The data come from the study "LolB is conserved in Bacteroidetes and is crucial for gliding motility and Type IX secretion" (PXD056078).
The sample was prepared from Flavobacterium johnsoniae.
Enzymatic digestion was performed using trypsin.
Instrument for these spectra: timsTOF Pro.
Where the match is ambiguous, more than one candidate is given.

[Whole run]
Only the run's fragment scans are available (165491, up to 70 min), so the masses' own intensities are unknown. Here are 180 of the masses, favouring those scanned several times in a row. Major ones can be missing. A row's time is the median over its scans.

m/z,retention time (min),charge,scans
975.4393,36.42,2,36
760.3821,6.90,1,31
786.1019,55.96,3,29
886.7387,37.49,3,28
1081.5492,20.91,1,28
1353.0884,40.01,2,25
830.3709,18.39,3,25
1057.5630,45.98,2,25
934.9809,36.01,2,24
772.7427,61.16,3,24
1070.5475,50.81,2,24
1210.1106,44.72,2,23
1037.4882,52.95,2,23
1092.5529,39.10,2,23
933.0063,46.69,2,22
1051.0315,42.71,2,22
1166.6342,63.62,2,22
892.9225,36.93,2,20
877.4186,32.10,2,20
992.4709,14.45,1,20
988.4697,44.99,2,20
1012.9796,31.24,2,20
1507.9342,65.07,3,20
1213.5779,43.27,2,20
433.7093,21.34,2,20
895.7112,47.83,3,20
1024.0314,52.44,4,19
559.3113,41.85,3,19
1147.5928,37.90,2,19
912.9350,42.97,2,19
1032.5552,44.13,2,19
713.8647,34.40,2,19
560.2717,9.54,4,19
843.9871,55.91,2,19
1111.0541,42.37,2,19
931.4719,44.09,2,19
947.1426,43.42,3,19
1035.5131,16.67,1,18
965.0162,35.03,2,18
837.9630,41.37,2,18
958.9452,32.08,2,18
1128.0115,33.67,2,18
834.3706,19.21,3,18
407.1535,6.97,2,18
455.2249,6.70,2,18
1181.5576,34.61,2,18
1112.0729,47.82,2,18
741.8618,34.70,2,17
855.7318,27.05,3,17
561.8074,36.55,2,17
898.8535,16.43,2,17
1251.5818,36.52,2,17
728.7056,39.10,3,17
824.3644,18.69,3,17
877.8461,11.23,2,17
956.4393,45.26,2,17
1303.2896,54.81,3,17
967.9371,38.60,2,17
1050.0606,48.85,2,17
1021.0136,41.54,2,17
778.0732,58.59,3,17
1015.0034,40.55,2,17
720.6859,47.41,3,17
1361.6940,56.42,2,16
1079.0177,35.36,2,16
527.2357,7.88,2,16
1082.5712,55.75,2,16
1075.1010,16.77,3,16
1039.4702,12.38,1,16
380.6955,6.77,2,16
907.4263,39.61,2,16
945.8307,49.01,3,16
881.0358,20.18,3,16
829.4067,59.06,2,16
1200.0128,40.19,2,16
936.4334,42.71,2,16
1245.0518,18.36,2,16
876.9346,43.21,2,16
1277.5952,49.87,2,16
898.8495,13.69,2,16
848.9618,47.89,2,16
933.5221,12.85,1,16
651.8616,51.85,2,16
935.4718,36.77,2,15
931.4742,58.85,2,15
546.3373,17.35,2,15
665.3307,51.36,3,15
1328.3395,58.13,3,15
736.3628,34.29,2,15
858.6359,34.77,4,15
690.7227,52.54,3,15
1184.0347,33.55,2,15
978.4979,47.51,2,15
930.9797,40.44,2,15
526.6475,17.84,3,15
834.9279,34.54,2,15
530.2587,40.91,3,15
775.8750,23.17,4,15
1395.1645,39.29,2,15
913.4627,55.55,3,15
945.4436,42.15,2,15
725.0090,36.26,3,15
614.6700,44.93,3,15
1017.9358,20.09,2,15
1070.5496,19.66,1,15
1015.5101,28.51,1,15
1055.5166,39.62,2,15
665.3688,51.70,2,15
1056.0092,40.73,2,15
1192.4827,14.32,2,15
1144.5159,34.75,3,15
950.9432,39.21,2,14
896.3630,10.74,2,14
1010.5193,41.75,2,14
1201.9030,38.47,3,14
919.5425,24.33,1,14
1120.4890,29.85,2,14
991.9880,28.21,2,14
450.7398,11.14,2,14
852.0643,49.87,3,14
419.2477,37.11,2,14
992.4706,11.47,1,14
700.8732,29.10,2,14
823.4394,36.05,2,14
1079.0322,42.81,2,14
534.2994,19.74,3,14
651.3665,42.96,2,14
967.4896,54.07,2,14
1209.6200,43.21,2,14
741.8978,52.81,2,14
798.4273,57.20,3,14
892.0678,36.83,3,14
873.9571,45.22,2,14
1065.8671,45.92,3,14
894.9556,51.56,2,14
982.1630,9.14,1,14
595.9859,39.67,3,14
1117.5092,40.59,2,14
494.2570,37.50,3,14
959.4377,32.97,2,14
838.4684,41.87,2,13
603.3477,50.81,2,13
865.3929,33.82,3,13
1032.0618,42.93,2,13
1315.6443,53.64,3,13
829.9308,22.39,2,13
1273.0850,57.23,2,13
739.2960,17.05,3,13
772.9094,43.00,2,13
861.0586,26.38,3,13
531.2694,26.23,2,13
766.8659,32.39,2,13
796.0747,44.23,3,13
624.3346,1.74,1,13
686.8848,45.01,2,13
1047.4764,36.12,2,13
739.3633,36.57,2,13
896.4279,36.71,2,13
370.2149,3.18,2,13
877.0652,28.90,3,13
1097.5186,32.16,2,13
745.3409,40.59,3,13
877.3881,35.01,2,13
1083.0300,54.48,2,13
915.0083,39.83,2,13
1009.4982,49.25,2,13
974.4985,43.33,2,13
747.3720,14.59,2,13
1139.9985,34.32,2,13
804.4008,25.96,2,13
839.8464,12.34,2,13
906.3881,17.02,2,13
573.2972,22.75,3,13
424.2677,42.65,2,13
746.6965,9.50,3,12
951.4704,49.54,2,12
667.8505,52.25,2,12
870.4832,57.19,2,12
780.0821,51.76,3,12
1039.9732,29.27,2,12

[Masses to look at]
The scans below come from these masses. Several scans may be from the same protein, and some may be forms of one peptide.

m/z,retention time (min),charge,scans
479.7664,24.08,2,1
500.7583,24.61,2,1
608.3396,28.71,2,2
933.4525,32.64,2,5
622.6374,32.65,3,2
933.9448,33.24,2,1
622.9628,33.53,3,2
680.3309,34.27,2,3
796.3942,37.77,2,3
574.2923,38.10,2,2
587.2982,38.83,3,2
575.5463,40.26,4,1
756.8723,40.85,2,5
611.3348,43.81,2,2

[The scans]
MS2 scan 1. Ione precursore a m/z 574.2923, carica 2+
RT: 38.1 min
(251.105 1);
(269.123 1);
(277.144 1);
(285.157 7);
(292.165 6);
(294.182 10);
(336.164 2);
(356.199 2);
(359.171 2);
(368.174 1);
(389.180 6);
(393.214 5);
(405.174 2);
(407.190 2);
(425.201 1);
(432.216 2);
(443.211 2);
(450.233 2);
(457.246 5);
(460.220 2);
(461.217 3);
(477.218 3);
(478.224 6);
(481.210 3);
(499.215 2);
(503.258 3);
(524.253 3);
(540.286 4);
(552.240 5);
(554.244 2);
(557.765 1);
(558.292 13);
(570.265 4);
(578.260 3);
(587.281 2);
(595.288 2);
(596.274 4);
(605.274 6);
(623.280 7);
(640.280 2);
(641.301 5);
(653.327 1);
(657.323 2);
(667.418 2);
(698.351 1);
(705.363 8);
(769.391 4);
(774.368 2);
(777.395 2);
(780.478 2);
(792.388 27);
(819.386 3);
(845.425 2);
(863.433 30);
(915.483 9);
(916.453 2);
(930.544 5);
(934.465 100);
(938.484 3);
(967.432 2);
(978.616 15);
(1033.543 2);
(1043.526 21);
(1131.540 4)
Candidate sequences:
1. NVAASFTYKF (confident, 99%)
From: TonB-dependent siderophore receptor (Fjoh_2282, A5FHK9)
Fragment matches: y2 294.182, y3 457.246, y4 558.292, y5 705.363, y6 792.388, y7 863.433, y7++ 432.216, y8 934.465, y9 1033.543, b3 285.157, b4 356.199, y4-H2O 540.286, y6-H2O 774.368, y7-H2O 845.425, y8-H2O 916.453, internal YK 292.165, internal TYK 393.214

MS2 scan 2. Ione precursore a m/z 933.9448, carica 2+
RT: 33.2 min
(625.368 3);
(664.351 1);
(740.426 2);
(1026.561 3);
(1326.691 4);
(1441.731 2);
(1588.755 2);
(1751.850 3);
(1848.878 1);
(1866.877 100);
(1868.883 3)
Candidate sequences:
1. DYFN[+0.9840]GGWSTVNPQKPR (probable, 85%)
From: TonB-dependent siderophore receptor (Fjoh_2282, A5FHK9)
Fragment matches: y5 625.368, y9 1026.561, y12 1326.691, y13 1441.731, y14 1588.755, y15 1751.850, precursor 1866.877

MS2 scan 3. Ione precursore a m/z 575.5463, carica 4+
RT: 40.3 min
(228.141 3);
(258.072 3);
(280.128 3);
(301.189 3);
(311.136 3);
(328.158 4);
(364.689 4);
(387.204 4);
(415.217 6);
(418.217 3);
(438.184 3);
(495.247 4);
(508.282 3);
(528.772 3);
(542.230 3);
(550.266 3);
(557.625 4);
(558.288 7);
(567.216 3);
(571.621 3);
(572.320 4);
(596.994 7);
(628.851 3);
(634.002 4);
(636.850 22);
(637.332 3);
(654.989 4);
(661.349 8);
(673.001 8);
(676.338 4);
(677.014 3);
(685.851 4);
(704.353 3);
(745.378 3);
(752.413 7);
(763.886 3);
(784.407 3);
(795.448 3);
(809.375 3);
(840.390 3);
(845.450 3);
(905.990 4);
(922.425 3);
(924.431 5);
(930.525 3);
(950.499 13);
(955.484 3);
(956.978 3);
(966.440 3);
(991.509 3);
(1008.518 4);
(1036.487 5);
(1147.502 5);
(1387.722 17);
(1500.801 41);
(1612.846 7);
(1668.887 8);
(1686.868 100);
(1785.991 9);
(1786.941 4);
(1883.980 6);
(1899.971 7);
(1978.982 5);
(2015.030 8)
Candidate sequences:
1. GDINNVWLDEGKRPFWAGPK (probable, 90%)
From: TonB-dependent siderophore receptor (Fjoh_2282, A5FHK9)
Fragment matches: y3 301.189, y10++ 572.320, y11++ 636.850, y12 1387.722, y13 1500.801, y14 1686.868, y16 1899.971, y16++ 950.499, y16+++ 634.002, y12-NH3++ 685.851, y14-H2O 1668.887, b16-H2O++ 955.484

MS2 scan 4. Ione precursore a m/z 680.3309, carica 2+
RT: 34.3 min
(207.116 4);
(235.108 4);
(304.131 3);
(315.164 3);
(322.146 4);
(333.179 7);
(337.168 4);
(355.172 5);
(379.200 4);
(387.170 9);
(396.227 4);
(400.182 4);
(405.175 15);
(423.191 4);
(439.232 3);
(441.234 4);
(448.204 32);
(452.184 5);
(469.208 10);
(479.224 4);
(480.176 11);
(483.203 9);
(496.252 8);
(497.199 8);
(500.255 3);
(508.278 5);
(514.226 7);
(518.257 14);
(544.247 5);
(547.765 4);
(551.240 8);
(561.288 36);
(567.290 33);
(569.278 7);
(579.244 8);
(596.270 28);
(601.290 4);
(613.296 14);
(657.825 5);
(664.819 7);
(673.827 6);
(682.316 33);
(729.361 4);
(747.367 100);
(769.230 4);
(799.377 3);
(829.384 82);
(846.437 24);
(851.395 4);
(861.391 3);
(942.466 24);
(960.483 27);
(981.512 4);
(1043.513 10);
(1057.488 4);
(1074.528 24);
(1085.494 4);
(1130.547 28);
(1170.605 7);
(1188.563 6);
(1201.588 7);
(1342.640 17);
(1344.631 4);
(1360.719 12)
Compared with scan 3, this peptide measures about 939.51 Da lighter. Shifted by that mass: that scan's y12 to 448.204 (y4 here), y13 to 561.288 (y5 here), y14 to 747.367 (y6 here), y16 to 960.483 (y8 here).
Candidate sequences:
1. GDINNVWLDEGK (confident, 99%)
From: TonB-dependent siderophore receptor (Fjoh_2282, A5FHK9)
Fragment matches: y3 333.179, y4 448.204, y5 561.288, y6 747.367, y7 846.437, y8 960.483, y9 1074.528, b4 400.182, b5 514.226, b6 613.296, b7 799.377, y3-H2O 315.164, y6-H2O 729.361, y8-H2O 942.466, y9-NH3 1057.488, b5-NH3 497.199, b6-NH3 596.270

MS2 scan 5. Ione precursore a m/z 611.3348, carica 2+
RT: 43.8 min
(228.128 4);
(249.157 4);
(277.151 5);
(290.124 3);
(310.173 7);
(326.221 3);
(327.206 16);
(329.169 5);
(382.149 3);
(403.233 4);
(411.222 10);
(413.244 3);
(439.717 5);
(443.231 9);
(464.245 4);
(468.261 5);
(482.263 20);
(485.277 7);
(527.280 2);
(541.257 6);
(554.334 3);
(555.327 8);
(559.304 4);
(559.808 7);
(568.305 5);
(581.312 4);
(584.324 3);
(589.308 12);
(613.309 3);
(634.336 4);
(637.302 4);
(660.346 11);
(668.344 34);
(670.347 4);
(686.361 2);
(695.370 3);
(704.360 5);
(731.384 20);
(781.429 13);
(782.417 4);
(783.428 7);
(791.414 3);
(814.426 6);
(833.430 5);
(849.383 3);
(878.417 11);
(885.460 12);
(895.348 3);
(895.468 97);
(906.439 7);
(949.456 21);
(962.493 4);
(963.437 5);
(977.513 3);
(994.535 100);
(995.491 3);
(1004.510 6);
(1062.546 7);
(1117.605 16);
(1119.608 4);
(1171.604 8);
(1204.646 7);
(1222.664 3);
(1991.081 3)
Candidate sequences:
1. NLVNLWATYK (confident, 99%)
From: TonB-dependent siderophore receptor (Fjoh_2282, A5FHK9)
Fragment matches: y2 310.173, y3 411.222, y4 482.263, y5 668.344, y6 781.429, y7 895.468, y8 994.535, b3 327.206, b5 554.334, y4-H2O 464.245, y7-NH3++ 439.717, y8-NH3 977.513

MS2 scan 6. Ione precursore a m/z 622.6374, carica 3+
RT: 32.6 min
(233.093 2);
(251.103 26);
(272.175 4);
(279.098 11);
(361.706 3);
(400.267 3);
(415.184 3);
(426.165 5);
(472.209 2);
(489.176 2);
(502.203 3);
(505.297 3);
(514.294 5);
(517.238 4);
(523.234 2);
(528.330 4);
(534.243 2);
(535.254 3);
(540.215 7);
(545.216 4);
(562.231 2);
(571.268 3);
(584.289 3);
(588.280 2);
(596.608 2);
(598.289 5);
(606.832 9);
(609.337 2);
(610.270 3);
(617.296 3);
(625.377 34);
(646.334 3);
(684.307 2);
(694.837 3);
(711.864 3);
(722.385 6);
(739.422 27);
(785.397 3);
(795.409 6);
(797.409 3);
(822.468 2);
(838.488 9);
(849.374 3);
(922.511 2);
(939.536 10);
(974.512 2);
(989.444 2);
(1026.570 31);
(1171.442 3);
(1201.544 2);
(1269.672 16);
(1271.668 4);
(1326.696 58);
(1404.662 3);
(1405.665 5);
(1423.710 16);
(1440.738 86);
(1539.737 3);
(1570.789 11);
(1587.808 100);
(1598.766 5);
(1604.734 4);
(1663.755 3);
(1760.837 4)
Relative to scan 2, this peptide measures about 0.98 Da lighter. Recurring here: scan 2's y5, y9 and y12. Moved by the same mass: that scan's y13 to 1440.738.
Candidate sequences:
1. DYFNGGWSTVNPQKPR (confident, 99%)
From: TonB-dependent siderophore receptor (Fjoh_2282, A5FHK9)
Fragment matches: y2 272.175, y3 400.267, y4 528.330, y5 625.377, y6 739.422, y7 838.488, y8 939.536, y9 1026.570, y10++ 606.832, y11 1269.672, y12 1326.696, y13 1440.738, y14 1587.808, b2 279.098, b3 426.165, b4 540.215, y6-NH3 722.385, y6-NH3++ 361.706, y8-NH3 922.511, y13-NH3 1423.710, y13-H2O++ 711.864, y14-NH3 1570.789, y14-H2O++ 785.397, a2 251.103

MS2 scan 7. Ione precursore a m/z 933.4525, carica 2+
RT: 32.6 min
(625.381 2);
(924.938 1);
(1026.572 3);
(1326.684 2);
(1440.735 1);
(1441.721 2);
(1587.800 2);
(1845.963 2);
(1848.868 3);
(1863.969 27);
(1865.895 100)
Same neutral mass as scan 6, at another charge and at about the same time. Recurring here: scan 6's y5, y9, y12, y13 and y14.
Candidate sequences:
1. DYFNGGWSTVNPQKPR (probable, 90%)
From: TonB-dependent siderophore receptor (Fjoh_2282, A5FHK9)
Fragment matches: y5 625.381, y9 1026.572, y12 1326.684, y13 1440.735, y14 1587.800, precursor-NH3++ 924.938, precursor 1865.895

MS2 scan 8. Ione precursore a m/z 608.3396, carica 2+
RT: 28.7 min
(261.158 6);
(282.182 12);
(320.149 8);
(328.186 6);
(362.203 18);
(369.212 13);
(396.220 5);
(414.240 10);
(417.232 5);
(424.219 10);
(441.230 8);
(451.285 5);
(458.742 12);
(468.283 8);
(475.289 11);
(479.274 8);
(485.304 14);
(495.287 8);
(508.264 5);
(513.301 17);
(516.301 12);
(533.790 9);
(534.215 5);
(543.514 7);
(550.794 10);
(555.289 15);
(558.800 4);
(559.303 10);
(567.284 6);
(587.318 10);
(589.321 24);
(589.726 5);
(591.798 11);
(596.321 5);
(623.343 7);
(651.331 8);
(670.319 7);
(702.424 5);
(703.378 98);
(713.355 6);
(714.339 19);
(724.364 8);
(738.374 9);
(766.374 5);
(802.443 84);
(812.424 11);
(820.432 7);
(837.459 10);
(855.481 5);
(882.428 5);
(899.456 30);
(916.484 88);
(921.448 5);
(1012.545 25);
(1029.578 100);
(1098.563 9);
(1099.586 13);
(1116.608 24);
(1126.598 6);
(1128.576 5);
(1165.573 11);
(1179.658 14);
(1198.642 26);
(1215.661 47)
Candidate sequences:
1. VSLNVNNITNK (confident, 99%)
From: TonB-dependent siderophore receptor (Fjoh_2282, A5FHK9)
Fragment matches: y2 261.158, y3 362.203, y4 475.289, y5 589.321, y6 703.378, y7 802.443, y8 916.484, y8++ 458.742, y9 1029.578, y10 1116.608, y10++ 558.800, b4 414.240, b5 513.301, y8-NH3 899.456, y9-NH3 1012.545, y10-NH3 1099.586, b3-H2O 282.182, b4-H2O 396.220, b5-H2O 495.287, b7-NH3 724.364, b8-NH3 837.459

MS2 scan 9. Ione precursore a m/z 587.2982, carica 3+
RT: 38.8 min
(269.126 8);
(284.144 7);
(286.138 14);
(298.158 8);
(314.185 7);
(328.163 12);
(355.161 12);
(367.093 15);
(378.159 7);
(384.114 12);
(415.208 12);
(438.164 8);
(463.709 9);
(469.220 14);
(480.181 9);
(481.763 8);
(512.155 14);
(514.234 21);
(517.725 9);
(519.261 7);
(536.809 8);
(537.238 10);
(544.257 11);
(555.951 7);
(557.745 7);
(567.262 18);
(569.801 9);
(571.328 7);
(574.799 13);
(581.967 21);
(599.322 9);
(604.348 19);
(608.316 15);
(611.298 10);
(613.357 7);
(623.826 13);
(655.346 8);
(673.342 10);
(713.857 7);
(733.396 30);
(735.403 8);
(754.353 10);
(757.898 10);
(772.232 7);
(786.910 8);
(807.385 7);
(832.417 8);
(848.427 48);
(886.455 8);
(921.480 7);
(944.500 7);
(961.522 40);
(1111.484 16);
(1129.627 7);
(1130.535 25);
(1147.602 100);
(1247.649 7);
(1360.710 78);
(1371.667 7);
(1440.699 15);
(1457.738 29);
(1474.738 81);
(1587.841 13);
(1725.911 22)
Against scan 4, the neutral mass is about 400.23 Da heavier. Recurring here: that scan's b5. Shifted by that mass: that scan's y3 to 733.396 (y6 here), y4 to 848.427 (y7 here), y5 to 961.522 (y8 here), y6 to 1147.602 (y9 here), y8 to 1360.710 (y11 here).
Candidate sequences:
1. GDINNVWLDEGKRPF (confident, 99%)
From: TonB-dependent siderophore receptor (Fjoh_2282, A5FHK9)
Fragment matches: y5 604.348, y6 733.396, y7 848.427, y8 961.522, y9 1147.602, y10++ 623.826, y11 1360.710, y12 1474.738, y13 1587.841, b3 286.138, b5 514.234, y8-NH3 944.500, y12-NH3 1457.738, internal NNV 328.163

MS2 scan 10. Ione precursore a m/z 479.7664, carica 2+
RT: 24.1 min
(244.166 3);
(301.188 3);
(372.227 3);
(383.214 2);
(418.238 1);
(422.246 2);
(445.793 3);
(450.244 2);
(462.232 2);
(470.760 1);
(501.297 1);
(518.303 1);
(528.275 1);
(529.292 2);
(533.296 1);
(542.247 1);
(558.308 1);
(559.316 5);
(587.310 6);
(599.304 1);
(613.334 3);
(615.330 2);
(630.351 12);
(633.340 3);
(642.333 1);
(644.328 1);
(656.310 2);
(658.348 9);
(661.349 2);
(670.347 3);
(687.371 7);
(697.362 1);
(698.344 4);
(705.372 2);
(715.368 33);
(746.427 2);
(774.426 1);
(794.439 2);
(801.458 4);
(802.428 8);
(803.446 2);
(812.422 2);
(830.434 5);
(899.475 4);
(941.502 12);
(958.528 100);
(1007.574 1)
Candidate sequences:
1. RPFWAGPK (confident, 99%)
From: TonB-dependent siderophore receptor (Fjoh_2282, A5FHK9)
Fragment matches: y2 244.166, y3 301.188, y4 372.227, y5 558.308, y6 705.372, y7 802.428, b4 587.310, b5 658.348, b6 715.368, b7 812.422, b6-H2O 697.362, b6-NH3 698.344, a4 559.316, a5 630.351, a6 687.371, precursor-H2O++ 470.760, precursor 958.528

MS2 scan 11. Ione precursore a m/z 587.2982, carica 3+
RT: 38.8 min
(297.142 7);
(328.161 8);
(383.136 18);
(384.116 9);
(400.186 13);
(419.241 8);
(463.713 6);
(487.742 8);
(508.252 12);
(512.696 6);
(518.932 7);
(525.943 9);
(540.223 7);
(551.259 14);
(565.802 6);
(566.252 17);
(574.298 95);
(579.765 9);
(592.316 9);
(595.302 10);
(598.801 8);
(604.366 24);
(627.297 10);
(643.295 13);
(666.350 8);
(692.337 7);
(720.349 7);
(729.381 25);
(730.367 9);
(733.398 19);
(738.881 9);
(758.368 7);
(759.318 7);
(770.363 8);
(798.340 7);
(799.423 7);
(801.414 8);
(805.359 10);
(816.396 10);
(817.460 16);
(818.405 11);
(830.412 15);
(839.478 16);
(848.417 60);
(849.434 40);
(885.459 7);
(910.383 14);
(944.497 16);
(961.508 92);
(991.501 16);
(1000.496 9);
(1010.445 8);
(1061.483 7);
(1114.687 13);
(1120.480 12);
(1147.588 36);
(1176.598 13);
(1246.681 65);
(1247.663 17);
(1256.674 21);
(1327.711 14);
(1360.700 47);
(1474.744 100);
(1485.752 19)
The same precursor as scan 9 and at about the same time. Recurring here: scan 9's y6, y7, y8, y9, y11 and y12.
Candidate sequences:
1. GDINNVWLDEGKRPF (confident, 99%)
From: TonB-dependent siderophore receptor (Fjoh_2282, A5FHK9)
Fragment matches: y3 419.241, y6 733.398, y7 848.417, y8 961.508, y9 1147.588, y9++ 574.298, y11 1360.700, y12 1474.744, b4 400.186, y7-H2O 830.412, internal NNV 328.161

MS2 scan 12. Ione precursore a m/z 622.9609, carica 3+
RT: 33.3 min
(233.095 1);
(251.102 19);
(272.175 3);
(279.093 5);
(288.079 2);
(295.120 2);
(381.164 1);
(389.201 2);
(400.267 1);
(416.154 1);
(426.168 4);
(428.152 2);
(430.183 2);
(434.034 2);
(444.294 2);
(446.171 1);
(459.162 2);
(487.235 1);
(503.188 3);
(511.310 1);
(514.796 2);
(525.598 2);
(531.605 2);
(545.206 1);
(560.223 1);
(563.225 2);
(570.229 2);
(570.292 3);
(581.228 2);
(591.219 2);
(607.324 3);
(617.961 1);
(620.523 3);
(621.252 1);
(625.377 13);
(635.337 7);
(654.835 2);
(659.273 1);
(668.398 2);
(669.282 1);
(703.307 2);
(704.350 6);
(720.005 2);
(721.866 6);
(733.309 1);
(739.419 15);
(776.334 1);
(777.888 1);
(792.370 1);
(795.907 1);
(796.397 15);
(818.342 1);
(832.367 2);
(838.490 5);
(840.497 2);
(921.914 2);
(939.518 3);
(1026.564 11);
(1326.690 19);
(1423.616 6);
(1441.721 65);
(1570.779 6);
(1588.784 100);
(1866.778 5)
The same neutral mass as scan 2, at another charge and at about the same time. Shared peaks include that scan's y5, y9, y12, y13 and y14.
Candidate sequences:
1. DYFN[+0.9840]GGWSTVNPQKPR (probable, 95%)
From: TonB-dependent siderophore receptor (Fjoh_2282, A5FHK9)
Fragment matches: y2 272.175, y3 400.267, y5 625.377, y6 739.419, y7 838.490, y9 1026.564, y11++ 635.337, y12 1326.690, y13 1441.721, y14 1588.784, b2 279.093, b3 426.168, y12-H2O++ 654.835, y14-H2O 1570.779, a2 251.102, internal N[+0.9840]GGW 416.154

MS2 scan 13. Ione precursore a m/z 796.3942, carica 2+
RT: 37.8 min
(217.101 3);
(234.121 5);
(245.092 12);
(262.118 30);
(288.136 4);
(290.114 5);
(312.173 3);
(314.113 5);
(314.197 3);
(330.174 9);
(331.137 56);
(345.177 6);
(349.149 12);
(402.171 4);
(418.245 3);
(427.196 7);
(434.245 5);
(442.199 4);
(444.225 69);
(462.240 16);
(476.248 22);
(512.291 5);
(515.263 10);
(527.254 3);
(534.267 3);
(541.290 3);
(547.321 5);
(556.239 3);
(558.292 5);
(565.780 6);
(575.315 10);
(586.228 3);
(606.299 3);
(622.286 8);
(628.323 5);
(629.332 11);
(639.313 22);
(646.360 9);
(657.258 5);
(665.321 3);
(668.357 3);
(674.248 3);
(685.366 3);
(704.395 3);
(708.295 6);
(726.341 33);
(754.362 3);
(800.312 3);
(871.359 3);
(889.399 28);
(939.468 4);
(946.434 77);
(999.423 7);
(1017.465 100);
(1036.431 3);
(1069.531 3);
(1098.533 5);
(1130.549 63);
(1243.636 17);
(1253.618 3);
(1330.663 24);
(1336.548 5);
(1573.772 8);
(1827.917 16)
Candidate sequences:
1. NFSIIAGYSYNQSK (confident, 99%)
From: TonB-dependent siderophore receptor (Fjoh_2282, A5FHK9)
Fragment matches: y4 476.248, y5 639.313, y6 726.341, y7 889.399, y8 946.434, y9 1017.465, y10 1130.549, y10++ 565.780, y11 1243.636, y12 1330.663, b2 262.118, b3 349.149, b4 462.240, b5 575.315, b6 646.360, y3-NH3 345.177, y5-NH3 622.286, b2-NH3 245.092, b3-H2O 331.137, b4-H2O 444.225, b5-NH3 558.292, b6-NH3 629.332, b7-H2O 685.366, b10-H2O 1098.533, a2 234.121, a5 547.321

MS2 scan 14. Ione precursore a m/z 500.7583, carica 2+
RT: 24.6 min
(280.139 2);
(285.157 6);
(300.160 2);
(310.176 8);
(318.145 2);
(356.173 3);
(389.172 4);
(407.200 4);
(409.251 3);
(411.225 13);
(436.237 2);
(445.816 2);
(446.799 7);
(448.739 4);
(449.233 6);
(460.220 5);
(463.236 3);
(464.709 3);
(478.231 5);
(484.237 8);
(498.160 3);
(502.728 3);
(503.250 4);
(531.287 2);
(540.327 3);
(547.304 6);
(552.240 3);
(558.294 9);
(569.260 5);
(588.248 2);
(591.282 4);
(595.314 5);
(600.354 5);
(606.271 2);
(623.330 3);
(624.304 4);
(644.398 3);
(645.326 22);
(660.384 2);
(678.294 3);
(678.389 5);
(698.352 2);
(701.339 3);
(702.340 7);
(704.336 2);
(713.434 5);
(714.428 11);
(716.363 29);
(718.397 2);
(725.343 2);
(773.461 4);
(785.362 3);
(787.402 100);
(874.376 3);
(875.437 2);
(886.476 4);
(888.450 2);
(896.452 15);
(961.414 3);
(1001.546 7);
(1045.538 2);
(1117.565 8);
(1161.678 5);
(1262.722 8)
Compared with scan 1, this peptide measures about 147.07 Da lighter. Shared peaks include that scan's b3. Moved by the same mass: scan 1's y3 to 310.176 (y2 here), y4 to 411.225 (y3 here), y5 to 558.294 (y4 here), y6 to 645.326 (y5 here), y7 to 716.363 (y6 here).
Candidate sequences:
1. NVAASFTYK (confident, 99%)
From: TonB-dependent siderophore receptor (Fjoh_2282, A5FHK9)
Fragment matches: y2 310.176, y3 411.225, y4 558.294, y5 645.326, y6 716.363, y7 787.402, y8 886.476, b3 285.157, y6-H2O 698.352

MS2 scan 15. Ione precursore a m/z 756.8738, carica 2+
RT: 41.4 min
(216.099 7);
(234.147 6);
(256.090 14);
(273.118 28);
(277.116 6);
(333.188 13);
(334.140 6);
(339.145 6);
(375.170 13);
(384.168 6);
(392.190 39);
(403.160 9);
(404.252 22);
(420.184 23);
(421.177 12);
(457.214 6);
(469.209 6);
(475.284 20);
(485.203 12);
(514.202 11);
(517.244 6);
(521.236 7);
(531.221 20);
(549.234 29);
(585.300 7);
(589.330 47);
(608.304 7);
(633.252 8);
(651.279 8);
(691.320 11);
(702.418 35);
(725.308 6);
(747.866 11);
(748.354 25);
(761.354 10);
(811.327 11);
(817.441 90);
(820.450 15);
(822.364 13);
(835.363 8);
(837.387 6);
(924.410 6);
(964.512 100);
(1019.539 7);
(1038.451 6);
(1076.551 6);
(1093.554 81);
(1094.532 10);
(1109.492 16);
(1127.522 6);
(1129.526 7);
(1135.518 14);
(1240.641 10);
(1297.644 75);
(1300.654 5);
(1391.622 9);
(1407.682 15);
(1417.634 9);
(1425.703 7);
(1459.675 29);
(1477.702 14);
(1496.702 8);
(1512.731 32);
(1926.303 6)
Candidate sequences:
1. SQGFEFDLNAAVSK (confident, 99%)
From: TonB-dependent siderophore receptor (Fjoh_2282, A5FHK9)
Fragment matches: y2 234.147, y4 404.252, y5 475.284, y6 589.330, y7 702.418, y8 817.441, y9 964.512, y10 1093.554, y11 1240.641, y12 1297.644, y13 1425.703, b2 216.099, b3 273.118, b4 420.184, b5 549.234, b7 811.327, b8 924.410, b9 1038.451, b10 1109.492, y13-H2O 1407.682, b3-NH3 256.090, b4-NH3 403.160, b5-H2O 531.221, a5 521.236, precursor-H2O++ 747.866, precursor-NH3++ 748.354, precursor 1512.731, internal GFE 334.140

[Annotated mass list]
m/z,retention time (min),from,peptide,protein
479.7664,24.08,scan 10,RPFWAGPK,TonB-dependent siderophore receptor (A5FHK9)
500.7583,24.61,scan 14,NVAASFTYK,TonB-dependent siderophore receptor (A5FHK9)
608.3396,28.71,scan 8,VSLNVNNITNK,TonB-dependent siderophore receptor (A5FHK9)
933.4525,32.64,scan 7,DYFNGGWSTVNPQKPR,TonB-dependent siderophore receptor (A5FHK9)
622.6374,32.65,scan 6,DYFNGGWSTVNPQKPR,TonB-dependent siderophore receptor (A5FHK9)
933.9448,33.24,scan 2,DYFN[+0.9840]GGWSTVNPQKPR,TonB-dependent siderophore receptor (A5FHK9)
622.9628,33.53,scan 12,DYFN[+0.9840]GGWSTVNPQKPR,TonB-dependent siderophore receptor (A5FHK9)
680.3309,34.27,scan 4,GDINNVWLDEGK,TonB-dependent siderophore receptor (A5FHK9)
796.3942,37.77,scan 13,NFSIIAGYSYNQSK,TonB-dependent siderophore receptor (A5FHK9)
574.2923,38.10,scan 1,NVAASFTYKF,TonB-dependent siderophore receptor (A5FHK9)
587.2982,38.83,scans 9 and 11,GDINNVWLDEGKRPF,TonB-dependent siderophore receptor (A5FHK9)
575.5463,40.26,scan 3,GDINNVWLDEGKRPFWAGPK,TonB-dependent siderophore receptor (A5FHK9)
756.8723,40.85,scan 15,SQGFEFDLNAAVSK,TonB-dependent siderophore receptor (A5FHK9)
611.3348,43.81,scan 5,NLVNLWATYK,TonB-dependent siderophore receptor (A5FHK9)

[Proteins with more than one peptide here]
- Scans 1, 2, 3, 4, 5, 6, 7, 8, 9, 10, 11, 12, 13, 14 and 15: 11 peptides of TonB-dependent siderophore receptor (Fjoh_2282, A5FHK9). These scans cover residues 660-687, 691-720 and 773-809 of its 809 residues.